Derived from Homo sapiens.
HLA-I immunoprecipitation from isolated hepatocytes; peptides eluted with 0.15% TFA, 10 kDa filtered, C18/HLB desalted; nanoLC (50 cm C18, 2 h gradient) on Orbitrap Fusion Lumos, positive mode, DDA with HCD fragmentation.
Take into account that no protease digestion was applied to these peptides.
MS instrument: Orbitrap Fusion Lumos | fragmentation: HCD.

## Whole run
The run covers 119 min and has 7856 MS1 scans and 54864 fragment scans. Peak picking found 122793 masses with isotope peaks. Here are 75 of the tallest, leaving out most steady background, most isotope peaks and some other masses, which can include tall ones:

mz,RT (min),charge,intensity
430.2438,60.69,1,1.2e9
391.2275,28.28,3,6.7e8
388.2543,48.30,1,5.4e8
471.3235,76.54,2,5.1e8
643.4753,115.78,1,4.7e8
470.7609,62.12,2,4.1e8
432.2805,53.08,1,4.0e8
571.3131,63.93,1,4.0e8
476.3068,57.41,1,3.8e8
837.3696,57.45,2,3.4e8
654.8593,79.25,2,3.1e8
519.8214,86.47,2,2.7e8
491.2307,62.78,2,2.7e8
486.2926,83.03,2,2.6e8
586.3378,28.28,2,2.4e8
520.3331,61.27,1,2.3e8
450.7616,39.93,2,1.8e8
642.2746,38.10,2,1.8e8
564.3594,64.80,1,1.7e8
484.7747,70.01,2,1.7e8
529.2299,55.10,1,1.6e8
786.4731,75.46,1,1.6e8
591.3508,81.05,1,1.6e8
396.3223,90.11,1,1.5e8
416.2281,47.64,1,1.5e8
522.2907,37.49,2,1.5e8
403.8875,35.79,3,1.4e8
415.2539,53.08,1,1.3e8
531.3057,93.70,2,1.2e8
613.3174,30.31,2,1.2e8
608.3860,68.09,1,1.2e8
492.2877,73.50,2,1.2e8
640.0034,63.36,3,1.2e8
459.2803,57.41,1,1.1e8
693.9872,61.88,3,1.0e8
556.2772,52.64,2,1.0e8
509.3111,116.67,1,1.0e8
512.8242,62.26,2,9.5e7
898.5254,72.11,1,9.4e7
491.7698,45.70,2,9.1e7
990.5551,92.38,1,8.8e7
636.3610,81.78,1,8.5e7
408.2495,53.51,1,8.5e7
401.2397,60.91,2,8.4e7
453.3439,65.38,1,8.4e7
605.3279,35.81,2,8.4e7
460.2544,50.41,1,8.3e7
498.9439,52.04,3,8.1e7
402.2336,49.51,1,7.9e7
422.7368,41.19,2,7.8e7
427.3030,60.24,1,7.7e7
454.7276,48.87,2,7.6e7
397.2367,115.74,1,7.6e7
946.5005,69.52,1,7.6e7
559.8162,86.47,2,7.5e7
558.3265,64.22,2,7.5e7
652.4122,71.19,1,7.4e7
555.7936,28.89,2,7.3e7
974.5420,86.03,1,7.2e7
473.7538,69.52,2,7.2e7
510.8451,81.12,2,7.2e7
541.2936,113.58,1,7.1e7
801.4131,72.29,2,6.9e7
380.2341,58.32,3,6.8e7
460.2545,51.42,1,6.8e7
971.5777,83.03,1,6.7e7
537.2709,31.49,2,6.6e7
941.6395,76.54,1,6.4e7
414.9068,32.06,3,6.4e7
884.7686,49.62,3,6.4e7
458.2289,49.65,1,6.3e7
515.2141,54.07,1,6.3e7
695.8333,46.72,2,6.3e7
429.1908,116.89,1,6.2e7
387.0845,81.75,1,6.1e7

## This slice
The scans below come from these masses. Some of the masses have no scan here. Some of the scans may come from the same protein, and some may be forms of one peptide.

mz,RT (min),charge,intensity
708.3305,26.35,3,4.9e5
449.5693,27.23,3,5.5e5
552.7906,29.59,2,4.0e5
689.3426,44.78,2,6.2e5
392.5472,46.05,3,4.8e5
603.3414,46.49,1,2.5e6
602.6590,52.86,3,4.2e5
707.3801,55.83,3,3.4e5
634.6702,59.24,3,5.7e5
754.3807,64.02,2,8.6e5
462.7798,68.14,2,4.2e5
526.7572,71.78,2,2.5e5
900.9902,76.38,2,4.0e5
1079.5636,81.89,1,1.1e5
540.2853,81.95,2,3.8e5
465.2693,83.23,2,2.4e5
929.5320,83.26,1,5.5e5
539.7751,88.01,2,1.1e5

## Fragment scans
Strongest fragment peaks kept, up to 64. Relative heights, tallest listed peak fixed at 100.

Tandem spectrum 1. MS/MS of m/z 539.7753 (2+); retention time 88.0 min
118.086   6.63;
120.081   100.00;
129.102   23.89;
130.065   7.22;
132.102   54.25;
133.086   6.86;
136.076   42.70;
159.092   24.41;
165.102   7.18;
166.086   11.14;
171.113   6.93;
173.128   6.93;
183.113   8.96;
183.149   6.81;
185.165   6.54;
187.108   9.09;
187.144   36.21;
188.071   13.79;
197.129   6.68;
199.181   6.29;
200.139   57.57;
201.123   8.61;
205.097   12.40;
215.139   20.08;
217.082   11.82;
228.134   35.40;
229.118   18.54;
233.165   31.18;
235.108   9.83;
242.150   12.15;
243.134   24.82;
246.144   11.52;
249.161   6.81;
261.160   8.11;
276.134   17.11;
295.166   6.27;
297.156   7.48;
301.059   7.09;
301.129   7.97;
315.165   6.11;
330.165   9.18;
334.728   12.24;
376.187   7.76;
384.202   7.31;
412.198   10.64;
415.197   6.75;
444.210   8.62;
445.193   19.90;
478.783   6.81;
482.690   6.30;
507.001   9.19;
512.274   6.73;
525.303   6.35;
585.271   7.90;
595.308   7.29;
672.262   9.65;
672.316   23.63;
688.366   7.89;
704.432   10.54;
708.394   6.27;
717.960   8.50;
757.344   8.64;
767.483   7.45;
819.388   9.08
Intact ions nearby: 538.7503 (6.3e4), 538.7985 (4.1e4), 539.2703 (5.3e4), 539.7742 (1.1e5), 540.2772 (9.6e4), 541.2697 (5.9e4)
ID: NLSELDFQL
Reliability: 0.99
Not ruled out: none close
Peaks accounted for:
imm. F: 120.08
a2: 200.14
y1: 132.10
b2: 228.13
y2-NH3: 243.13
b6: 672.32
SELD internal: 445.19
y2-H2O: 242.15
LSE internal: 330.17
b7: 819.39
b4: 444.21
LDF internal: 376.19
b3-H2O: 297.16
b3: 315.17

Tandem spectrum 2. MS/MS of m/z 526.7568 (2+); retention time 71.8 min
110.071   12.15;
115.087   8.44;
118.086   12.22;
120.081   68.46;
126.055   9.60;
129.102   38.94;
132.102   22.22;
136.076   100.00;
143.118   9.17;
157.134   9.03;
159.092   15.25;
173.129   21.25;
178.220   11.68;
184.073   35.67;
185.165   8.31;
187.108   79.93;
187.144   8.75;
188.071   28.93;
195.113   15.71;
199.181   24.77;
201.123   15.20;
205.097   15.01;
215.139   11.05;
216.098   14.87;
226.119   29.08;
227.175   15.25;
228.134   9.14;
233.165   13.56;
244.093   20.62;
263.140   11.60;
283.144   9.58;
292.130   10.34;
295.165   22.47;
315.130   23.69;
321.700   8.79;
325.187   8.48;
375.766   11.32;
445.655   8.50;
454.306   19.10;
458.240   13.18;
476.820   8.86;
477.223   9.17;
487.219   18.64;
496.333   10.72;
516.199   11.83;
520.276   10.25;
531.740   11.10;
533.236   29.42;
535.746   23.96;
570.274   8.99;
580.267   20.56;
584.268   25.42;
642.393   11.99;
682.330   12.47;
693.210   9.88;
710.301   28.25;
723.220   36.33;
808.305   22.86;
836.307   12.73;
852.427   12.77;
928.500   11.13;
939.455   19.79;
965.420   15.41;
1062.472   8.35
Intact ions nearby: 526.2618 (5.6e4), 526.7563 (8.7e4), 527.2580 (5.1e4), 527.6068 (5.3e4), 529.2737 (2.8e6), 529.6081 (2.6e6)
ID: NEAFAPQYL
Reliability: 0.99
Not ruled out: none close
Peaks accounted for:
imm. Y: 136.08
imm. F: 120.08
b5: 533.24
b3: 315.13
y2: 295.17
y1: 132.10
b2: 244.09
a2: 216.10
y4: 520.28

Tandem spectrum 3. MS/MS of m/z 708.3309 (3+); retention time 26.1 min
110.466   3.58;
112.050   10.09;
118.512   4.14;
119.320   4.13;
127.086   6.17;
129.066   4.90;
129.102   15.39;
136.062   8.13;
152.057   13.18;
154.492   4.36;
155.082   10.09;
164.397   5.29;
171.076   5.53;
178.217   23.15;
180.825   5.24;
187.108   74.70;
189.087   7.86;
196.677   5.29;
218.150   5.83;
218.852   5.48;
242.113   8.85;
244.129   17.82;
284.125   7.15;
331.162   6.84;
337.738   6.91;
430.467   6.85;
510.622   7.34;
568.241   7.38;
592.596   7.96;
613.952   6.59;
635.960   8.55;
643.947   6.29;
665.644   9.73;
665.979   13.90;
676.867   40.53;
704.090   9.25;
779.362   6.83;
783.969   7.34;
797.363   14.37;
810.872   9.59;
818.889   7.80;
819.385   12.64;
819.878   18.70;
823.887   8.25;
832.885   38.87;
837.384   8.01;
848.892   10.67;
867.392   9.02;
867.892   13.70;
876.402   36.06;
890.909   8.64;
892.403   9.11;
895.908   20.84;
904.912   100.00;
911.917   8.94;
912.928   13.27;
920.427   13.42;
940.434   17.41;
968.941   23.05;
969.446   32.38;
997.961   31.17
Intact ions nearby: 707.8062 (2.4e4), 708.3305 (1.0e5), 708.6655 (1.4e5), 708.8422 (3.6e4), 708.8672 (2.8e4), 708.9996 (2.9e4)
ID: no peptide assigned

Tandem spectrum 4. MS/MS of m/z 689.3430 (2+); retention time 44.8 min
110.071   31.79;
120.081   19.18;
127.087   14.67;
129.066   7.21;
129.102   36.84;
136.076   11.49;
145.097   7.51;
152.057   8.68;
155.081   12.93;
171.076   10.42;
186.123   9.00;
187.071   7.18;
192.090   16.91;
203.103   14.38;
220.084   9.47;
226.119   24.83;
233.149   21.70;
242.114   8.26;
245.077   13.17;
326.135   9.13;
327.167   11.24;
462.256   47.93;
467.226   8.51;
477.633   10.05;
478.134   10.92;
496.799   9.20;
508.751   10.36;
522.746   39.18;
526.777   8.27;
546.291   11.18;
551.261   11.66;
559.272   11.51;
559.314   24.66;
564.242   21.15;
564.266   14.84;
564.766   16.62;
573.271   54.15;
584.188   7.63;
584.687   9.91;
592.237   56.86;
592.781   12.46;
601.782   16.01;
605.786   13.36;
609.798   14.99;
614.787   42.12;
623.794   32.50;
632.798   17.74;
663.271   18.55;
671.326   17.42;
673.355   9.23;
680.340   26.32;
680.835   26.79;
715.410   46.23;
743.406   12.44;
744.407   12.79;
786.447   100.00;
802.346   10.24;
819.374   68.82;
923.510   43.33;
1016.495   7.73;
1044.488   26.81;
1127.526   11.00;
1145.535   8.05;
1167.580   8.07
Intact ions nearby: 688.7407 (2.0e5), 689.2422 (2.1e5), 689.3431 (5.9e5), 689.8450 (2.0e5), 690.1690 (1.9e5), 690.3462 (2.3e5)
ID: (pyro)-QVDEHARPQTTL
Reliability: 0.99
Not ruled out: none close
Peaks accounted for:
y7: 786.45
b7: 819.37
b5: 592.24
b10 2+: 573.27
y4: 462.26
y6: 715.41
y8: 923.51
b11-H2O 2+: 614.79
b9 2+: 522.75
b11 2+: 623.79
imm. H: 110.07
b9: 1044.49
precursor-NH3 2+: 680.84
precursor-H2O 2+: 680.34
PQ internal: 226.12
y5: 559.31
y2: 233.15
a5: 564.24
b6: 663.27
b10-H2O 2+ isotope: 564.77
b10-H2O 2+: 564.27
TT internal: 203.10
DE internal: 245.08
PQT internal: 327.17
b10-H2O: 1127.53
b7-NH3: 802.35
b3: 326.14
y9 2+: 526.78
y10: 1167.58
b10: 1145.54
a9: 1016.50

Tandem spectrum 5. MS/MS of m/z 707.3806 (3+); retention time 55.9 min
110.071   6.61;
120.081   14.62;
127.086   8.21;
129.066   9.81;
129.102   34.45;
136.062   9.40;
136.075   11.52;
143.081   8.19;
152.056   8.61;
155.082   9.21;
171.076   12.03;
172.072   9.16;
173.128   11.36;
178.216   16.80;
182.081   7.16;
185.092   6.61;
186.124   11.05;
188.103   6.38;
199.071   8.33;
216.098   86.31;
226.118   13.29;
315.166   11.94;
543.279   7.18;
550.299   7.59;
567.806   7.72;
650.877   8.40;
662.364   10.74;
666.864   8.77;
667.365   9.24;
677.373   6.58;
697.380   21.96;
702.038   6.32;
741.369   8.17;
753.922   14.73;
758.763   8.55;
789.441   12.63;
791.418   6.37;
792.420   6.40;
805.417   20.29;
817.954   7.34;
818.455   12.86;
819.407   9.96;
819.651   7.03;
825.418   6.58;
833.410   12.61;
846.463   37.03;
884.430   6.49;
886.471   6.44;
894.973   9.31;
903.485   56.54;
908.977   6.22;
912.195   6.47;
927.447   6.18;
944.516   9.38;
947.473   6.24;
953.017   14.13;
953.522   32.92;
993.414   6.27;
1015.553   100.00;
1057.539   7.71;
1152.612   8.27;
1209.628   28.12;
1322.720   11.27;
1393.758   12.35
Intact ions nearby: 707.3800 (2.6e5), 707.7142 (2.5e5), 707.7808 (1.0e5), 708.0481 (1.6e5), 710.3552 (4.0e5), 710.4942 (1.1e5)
ID: TNVNGGAIALGHPLGGSGSRITA
Reliability: 0.99
Not ruled out: none close
Peaks accounted for:
y11: 1015.55
b2: 216.10
y20 2+: 903.49
y19 2+: 846.46
y13: 1209.63
y15 2+: 697.38
y9: 805.42
y16 2+: 753.92
y21 2+: 953.02
y18 2+ isotope: 818.46
y17 2+: 789.44
y15: 1393.76
b3: 315.17
y14: 1322.72
GA internal: 129.07
y20-NH3 2+: 894.97
NG internal: 172.07
b2-NH3: 199.07
y12: 1152.61
y12-H2O 2+: 567.81
y18 2+: 817.95
imm. H: 110.07
a2: 188.10
b20 2+: 908.98

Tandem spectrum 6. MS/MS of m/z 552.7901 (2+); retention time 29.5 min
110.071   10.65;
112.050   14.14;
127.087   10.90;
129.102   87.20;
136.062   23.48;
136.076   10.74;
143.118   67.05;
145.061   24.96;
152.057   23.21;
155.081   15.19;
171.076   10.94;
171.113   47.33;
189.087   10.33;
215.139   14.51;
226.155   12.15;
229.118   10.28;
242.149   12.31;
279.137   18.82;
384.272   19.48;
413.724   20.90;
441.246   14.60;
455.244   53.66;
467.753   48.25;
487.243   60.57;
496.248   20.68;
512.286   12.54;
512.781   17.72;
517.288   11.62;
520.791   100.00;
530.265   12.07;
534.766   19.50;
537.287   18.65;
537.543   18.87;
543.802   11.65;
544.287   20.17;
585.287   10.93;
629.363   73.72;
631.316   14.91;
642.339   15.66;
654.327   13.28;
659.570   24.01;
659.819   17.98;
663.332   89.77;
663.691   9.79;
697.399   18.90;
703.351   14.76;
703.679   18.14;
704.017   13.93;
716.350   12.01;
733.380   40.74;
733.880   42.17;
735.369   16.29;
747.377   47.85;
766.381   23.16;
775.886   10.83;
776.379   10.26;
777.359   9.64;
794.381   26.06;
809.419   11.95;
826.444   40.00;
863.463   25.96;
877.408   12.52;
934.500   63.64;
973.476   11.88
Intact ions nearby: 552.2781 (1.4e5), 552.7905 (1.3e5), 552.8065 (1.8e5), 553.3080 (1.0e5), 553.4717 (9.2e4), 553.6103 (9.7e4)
ID: KVRPSEEM(ox)L
Reliability: 0.90
Not ruled out: none close
Peaks accounted for:
precursor-CH4SO 2+: 520.79
b8 2+: 487.24
b7: 826.44
b7 2+: 413.72
b3: 384.27
b6: 697.40
y2: 279.14
y2-CH4SO: 215.14
y7: 877.41
b7-NH3: 809.42
b8: 973.48

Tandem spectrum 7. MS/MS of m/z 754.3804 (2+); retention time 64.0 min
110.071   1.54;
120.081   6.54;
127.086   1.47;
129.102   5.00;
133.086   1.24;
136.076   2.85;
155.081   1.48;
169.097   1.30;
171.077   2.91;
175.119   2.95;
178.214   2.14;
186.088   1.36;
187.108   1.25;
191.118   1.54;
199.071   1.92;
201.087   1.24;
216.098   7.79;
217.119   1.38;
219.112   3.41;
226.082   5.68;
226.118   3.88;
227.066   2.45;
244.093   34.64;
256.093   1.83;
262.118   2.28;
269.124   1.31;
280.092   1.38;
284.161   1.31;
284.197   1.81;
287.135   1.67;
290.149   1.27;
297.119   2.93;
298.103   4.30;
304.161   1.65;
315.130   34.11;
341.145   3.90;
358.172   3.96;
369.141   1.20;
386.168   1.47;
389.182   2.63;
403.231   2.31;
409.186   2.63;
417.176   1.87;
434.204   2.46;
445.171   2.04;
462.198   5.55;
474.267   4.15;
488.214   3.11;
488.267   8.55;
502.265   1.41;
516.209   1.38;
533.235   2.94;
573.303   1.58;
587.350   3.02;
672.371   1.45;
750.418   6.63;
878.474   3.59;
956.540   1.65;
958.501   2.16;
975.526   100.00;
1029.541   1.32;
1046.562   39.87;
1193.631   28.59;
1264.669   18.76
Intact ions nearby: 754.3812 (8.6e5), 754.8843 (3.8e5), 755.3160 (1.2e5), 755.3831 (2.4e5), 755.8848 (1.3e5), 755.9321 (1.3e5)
Against scan 2, this peptide measures about 455.25 Da heavier. The peaks in common include scan 2's b2, b3 and b5. Moved by the same mass: scan 2's y1 to 587.35 (y5 here), y2 to 750.42 (y6 here), y4 to 975.53 (y8 here).
ID: NEAFAPQYLAVER
Reliability: 0.99
Not ruled out: none close
Peaks accounted for:
y8: 975.53
y9: 1046.56
b2: 244.09
b3: 315.13
y10: 1193.63
y11: 1264.67
y8 2+: 488.27
a2: 216.10
y6: 750.42
imm. F: 120.08
b2-H2O: 226.08
b4: 462.20
b3-NH3: 298.10
y4: 474.27
PQ internal: 226.12
y7: 878.47
AF internal: 219.11
y5: 587.35
y1: 175.12
b5: 533.24
b3-H2O: 297.12
imm. Y: 136.08
PQY internal: 389.18
a4: 434.20
b2-NH3: 227.07
y3: 403.23
y8-NH3: 958.50
b4-NH3: 445.17
LAV internal: 284.20
a3: 287.14
y2: 304.16
PQYLA internal: 573.30
AF-CO internal: 191.12
PQYLAV internal: 672.37
PQYL internal: 502.27
b5-NH3: 516.21
y9-NH3: 1029.54
AP internal: 169.10
AFA internal: 290.15
EA internal: 201.09

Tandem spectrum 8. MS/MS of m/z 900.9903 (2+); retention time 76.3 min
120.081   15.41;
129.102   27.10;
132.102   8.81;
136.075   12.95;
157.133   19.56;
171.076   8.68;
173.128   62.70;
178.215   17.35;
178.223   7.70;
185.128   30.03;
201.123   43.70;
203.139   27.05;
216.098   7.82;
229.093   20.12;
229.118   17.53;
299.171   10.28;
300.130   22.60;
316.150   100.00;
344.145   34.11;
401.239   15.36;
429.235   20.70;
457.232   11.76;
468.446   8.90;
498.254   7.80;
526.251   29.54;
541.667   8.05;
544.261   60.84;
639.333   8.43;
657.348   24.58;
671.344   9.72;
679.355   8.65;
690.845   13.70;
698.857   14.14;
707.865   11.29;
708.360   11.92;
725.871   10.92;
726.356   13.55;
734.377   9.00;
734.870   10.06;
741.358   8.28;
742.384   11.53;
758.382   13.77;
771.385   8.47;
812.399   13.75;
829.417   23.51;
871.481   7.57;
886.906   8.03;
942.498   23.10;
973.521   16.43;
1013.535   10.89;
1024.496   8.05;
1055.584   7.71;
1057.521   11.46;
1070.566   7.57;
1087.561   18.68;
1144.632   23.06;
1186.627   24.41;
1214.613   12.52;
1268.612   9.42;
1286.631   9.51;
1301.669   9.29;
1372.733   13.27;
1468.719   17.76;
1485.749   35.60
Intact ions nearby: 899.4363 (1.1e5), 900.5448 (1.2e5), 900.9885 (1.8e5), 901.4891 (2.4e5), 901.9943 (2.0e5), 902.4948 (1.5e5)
ID: SLDLDISKTNVNGGAIAL
Reliability: 0.99
Not ruled out: none close
Peaks accounted for:
b3: 316.15
a2: 173.13
b5: 544.26
b2: 201.12
b15: 1485.75
DLD internal: 344.15
y2-H2O: 185.13
b5-H2O: 526.25
y2: 203.14
b6: 657.35
b11: 1186.63
y12: 1144.63
NGGA internal: 300.13
b4: 429.24
NGG internal: 229.09
b10: 1087.56
b15-NH3: 1468.72
LD internal: 229.12
b9: 973.52
a4: 401.24
b14-H2O 2+: 698.86
y14: 1372.73
b14 2+ isotope: 708.36
LDLD internal: 457.23
b14 2+: 707.87
GGAI internal: 299.17
b15-NH3 2+: 734.87
b15-H2O 2+: 734.38
y1: 132.10
b13 2+: 679.36
b6-H2O: 639.33
TN internal: 216.10

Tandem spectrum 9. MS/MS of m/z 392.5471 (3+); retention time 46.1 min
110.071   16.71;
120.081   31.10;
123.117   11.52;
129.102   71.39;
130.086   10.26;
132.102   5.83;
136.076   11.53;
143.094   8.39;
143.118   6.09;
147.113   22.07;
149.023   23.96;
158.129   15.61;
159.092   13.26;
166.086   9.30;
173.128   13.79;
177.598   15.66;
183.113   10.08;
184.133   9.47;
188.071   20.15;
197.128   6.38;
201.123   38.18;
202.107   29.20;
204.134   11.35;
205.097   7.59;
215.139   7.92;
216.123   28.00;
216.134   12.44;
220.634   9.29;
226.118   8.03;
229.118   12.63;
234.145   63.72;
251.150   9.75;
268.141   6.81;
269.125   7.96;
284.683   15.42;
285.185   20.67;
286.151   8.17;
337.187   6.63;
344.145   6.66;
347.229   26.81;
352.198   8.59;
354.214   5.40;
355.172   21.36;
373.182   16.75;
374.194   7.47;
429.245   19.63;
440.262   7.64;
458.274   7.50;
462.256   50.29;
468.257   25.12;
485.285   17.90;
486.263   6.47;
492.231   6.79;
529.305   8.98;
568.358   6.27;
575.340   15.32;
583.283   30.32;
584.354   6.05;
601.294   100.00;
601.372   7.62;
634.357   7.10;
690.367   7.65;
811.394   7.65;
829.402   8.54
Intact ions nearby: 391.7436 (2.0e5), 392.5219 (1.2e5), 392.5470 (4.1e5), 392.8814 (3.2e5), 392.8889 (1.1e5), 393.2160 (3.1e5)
ID: ERSLDLDISK
Reliability: 0.99
Not ruled out: none close
Peaks accounted for:
b5: 601.29
y1-H2O: 129.10
y2: 234.15
y4: 462.26
SL internal: 201.12
b5-H2O: 583.28
y3: 347.23
b4-H2O: 468.26
y1: 147.11
b3-H2O: 355.17
b3: 373.18
y5: 575.34
SL-CO internal: 173.13
LD internal: 229.12
y2-H2O: 216.13
y1-NH3: 130.09
SL-H2O internal: 183.11
b7: 829.40
b2: 286.15
b2-NH3: 269.13
y6: 690.37
b7-H2O: 811.39
a4: 458.27
b2-H2O: 268.14
DLD internal: 344.15
b4: 486.26

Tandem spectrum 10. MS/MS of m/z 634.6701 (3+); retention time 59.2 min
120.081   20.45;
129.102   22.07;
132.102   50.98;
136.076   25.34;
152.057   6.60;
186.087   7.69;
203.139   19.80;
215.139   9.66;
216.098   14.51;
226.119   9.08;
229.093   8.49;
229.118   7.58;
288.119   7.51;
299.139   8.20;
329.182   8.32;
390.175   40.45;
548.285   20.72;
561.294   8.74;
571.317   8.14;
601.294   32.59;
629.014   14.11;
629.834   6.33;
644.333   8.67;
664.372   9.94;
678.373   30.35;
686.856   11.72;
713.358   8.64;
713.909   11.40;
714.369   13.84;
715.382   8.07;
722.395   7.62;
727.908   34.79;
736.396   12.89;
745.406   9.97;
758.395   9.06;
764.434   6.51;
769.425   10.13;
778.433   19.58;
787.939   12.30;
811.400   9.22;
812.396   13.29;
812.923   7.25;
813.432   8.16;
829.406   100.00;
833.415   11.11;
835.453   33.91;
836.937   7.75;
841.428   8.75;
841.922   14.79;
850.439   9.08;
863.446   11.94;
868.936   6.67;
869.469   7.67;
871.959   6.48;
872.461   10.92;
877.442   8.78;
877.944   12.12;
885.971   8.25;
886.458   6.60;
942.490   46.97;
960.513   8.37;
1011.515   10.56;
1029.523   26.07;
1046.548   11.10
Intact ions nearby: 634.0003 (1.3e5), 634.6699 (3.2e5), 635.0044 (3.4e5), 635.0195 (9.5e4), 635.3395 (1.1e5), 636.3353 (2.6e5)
Compared with scan 9, the neutral mass is about 726.37 Da heavier. The peaks in common include that scan's b5 and b7. Shifted by that mass: scan 9's y2 to 960.51 (y10 here).
ID: ERSLDLDISKTNVNGGAI
Reliability: 0.99
Not ruled out: none close
Peaks accounted for:
b7: 829.41
y1: 132.10
b8: 942.49
b5: 601.29
b9: 1029.52
y2: 203.14
b16-NH3 2+: 841.92
TN internal: 216.10
b13 2+: 736.40
b17-NH3 2+ isotope: 877.94
b12 2+: 686.86
b9-H2O: 1011.52
b7-H2O: 811.40
b16 2+: 850.44
b17-NH3 2+: 877.44
b16-H2O 2+: 841.43
y7: 644.33
NGG internal: 229.09
y10: 960.51
b15-H2O 2+ isotope: 813.43
GGA internal: 186.09
LD internal: 229.12
b15-H2O 2+: 812.92
b11 2+: 629.83

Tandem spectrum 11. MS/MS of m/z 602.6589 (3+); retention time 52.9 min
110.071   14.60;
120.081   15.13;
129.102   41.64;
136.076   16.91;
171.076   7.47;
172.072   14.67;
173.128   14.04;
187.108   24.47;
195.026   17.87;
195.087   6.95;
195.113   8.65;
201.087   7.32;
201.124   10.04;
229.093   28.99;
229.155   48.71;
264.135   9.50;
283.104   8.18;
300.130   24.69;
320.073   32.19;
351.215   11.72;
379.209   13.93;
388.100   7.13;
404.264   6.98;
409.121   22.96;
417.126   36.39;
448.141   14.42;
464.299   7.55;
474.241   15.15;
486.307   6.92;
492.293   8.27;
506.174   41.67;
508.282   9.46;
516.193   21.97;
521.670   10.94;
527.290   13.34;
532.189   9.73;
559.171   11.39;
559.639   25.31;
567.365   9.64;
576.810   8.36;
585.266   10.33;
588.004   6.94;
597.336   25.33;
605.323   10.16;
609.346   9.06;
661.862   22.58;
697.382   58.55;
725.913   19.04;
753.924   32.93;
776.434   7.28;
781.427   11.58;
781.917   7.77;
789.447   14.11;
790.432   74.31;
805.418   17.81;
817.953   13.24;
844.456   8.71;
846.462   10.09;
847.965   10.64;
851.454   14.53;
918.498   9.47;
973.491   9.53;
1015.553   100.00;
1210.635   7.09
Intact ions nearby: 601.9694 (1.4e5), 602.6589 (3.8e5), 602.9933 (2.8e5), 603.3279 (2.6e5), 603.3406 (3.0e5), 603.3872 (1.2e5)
Against scan 5, this peptide measures about 314.17 Da lighter. The peaks in common include scan 5's y9, y11, y15 2+, y16 2+, y17 2+, y18 2+ and y19 2+.
ID: NGGAIALGHPLGGSGSRITA
Reliability: 0.99
Not ruled out: none close
Peaks accounted for:
y11: 1015.55
y15 2+: 697.38
y16 2+: 753.92
b3: 229.09
b7: 597.34
b4: 300.13
y14 2+: 661.86
y9: 805.42
b2: 172.07
imm. H: 110.07
y17 2+: 789.45
ALGH internal: 379.21
y18 2+: 817.95
y13 2+: 605.32
y19 2+: 846.46
y10: 918.50
y11 2+: 508.28
y12 2+: 576.81
b4-NH3: 283.10

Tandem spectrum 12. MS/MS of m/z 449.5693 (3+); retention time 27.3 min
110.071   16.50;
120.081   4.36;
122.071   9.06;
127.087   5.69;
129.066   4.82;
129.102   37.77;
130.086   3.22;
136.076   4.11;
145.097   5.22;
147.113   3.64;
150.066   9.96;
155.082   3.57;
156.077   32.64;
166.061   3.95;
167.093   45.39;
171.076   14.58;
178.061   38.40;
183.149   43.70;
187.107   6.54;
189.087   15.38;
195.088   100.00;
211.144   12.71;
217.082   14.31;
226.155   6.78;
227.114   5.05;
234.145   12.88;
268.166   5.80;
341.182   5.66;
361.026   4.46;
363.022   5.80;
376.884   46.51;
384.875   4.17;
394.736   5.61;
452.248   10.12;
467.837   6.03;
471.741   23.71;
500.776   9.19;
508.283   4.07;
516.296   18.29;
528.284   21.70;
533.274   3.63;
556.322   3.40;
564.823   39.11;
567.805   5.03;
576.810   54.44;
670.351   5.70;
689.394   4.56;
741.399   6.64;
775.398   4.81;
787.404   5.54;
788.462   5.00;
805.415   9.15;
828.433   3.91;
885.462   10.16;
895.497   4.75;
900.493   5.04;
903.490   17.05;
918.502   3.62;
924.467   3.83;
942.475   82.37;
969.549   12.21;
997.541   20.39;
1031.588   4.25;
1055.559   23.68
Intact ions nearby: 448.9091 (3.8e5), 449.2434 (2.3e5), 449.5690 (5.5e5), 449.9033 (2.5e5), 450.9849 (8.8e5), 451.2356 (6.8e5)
ID: GHPLGGSGSRITAH
Reliability: 0.99
Not ruled out: none close
Peaks accounted for:
b2: 195.09
y10: 942.48
y12 2+: 576.81
a2: 167.09
PL-CO internal: 183.15
y1: 156.08
y10 2+: 471.74
y11: 1055.56
y11 2+: 528.28
imm. H: 110.07
PL internal: 211.14
y9: 885.46
y7: 741.40
PLG internal: 268.17
y2: 227.11
y12-H2O 2+: 567.81
y12 3+: 384.88
y8: 828.43
y10-H2O: 924.47
Probably mixed in: TDPKDVARVESK (3+), giving y1 147.11, b2 217.08, y2 234.15, y6 689.39, y7 788.46, y8 903.49, y9 1031.59

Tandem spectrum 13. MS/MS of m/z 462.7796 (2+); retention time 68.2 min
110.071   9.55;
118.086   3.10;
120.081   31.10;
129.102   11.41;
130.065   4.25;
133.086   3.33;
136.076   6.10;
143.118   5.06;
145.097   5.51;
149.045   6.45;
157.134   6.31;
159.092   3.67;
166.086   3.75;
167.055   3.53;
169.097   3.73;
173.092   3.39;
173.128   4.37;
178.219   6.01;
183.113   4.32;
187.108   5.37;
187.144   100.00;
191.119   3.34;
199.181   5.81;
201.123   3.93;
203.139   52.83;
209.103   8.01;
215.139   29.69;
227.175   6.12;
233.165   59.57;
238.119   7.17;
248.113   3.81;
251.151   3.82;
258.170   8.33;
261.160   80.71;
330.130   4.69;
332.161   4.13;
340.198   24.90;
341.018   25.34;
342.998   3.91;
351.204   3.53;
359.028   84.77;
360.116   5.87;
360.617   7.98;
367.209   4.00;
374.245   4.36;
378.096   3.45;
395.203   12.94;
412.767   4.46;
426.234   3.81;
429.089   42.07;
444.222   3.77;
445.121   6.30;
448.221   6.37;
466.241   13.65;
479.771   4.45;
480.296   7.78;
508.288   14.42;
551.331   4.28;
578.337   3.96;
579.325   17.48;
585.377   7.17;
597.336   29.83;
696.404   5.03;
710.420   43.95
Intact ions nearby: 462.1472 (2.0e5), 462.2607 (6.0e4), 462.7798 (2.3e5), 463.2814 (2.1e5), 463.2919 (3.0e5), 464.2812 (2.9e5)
ID: TLIGSIHAL
Reliability: 0.98
Not ruled out: none close
Peaks accounted for:
a2: 187.14
y2: 203.14
y7: 710.42
y6: 597.34
b2: 215.14
y3: 340.20
y6-H2O: 579.33
GSIH internal: 395.20
imm. H: 110.07

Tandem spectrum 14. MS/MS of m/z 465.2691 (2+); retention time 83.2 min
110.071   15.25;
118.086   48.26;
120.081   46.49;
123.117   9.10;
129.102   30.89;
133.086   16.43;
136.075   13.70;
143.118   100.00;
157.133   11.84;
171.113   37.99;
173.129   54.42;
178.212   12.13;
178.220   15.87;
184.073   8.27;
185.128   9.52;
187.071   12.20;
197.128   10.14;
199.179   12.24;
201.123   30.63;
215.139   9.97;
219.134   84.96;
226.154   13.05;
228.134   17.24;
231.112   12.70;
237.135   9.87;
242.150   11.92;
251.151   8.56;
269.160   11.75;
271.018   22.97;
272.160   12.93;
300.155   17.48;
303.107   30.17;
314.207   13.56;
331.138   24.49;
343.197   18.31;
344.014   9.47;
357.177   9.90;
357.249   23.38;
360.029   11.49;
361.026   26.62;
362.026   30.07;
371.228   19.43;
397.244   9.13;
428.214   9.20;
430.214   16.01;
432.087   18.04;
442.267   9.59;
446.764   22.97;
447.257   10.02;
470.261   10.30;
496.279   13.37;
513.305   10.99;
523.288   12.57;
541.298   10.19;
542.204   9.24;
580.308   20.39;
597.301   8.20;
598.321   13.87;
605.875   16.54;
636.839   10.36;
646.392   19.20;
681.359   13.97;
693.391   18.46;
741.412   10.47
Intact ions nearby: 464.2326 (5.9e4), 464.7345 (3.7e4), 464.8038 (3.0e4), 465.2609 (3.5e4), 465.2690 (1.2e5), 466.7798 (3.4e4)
ID: GLGELAGLTV
Reliability: 0.99
Not ruled out: none close
Peaks accounted for:
a2: 143.12
y2: 219.13
y1: 118.09
b2: 171.11
y2-H2O: 201.12
b7-H2O: 580.31
y4-H2O: 371.23
b8-H2O: 693.39
AGLT internal: 343.20
LGE internal: 300.16
b3: 228.13
b7: 598.32
y3-H2O: 314.21
GLT internal: 272.16
b6-H2O: 523.29
LAG internal: 242.15
a6: 513.31
y8-H2O: 741.41
b5: 470.26
b6: 541.30
b4: 357.18
y5-H2O: 442.27

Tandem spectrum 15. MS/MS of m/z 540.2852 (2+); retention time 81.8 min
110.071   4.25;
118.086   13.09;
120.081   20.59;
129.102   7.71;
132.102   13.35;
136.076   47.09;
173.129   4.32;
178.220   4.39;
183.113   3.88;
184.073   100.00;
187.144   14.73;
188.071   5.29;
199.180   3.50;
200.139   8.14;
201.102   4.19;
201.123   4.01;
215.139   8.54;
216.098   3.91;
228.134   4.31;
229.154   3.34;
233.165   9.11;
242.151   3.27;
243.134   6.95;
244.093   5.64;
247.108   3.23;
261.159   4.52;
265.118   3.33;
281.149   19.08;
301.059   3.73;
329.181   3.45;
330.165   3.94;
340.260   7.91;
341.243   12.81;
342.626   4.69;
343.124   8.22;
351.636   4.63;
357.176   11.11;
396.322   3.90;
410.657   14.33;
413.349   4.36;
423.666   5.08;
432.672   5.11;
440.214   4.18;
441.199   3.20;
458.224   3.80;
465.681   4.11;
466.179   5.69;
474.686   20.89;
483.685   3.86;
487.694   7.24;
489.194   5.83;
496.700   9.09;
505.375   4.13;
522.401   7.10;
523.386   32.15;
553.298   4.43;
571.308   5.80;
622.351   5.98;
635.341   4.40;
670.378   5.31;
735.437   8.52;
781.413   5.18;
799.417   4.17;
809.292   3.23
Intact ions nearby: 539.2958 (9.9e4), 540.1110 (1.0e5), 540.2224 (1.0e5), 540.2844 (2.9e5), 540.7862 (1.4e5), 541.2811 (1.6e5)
ID: TLNELVEYV
Reliability: 0.99
Not ruled out: none close
Peaks accounted for:
imm. Y: 136.08
y2: 281.15
a2: 187.14
y1: 118.09
LNE internal: 357.18
b2: 215.14
b5: 571.31
b6: 670.38
b7-H2O: 781.41
b5-H2O: 553.30
b4-H2O: 440.21
b7: 799.42
b4: 458.22
b3: 329.18
b4-NH3: 441.20

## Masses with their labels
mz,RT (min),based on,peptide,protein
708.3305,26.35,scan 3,unlabelled,-
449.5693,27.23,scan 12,GHPLGGSGSRITAH,ACAA2
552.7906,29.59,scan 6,KVRPSEEM(ox)L,PALM2AKAP2
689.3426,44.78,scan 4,(pyro)-QVDEHARPQTTL,ACAA2
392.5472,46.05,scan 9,ERSLDLDISK,ACAA2
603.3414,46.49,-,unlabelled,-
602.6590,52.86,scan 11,NGGAIALGHPLGGSGSRITA,ACAA2
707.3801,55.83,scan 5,TNVNGGAIALGHPLGGSGSRITA,ACAA2
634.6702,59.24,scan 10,ERSLDLDISKTNVNGGAI,ACAA2
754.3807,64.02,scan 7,NEAFAPQYLAVER,ACAA2
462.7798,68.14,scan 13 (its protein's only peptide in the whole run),TLIGSIHAL,KCNN2 (rests on one peptide)
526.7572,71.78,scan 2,NEAFAPQYL,ACAA2
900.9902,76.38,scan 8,SLDLDISKTNVNGGAIAL,ACAA2
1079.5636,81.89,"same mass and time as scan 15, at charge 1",TLNELVEYV,PPP2R5A
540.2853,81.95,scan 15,TLNELVEYV,PPP2R5A
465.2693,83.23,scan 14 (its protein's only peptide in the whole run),GLGELAGLTV,STRN (rests on one peptide)
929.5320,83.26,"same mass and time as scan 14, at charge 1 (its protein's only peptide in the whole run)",GLGELAGLTV,STRN (rests on one peptide)
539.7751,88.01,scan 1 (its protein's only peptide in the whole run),NLSELDFQL,TRAPPC10 (rests on one peptide)

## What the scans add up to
- Scans 2, 4, 5, 7, 8, 9, 10, 11 and 12: 9 peptides of 3-ketoacyl-CoA thiolase, mitochondrial (ACAA2, P42765). These scans cover residues 218-229 and 320-364 of its 397 residues.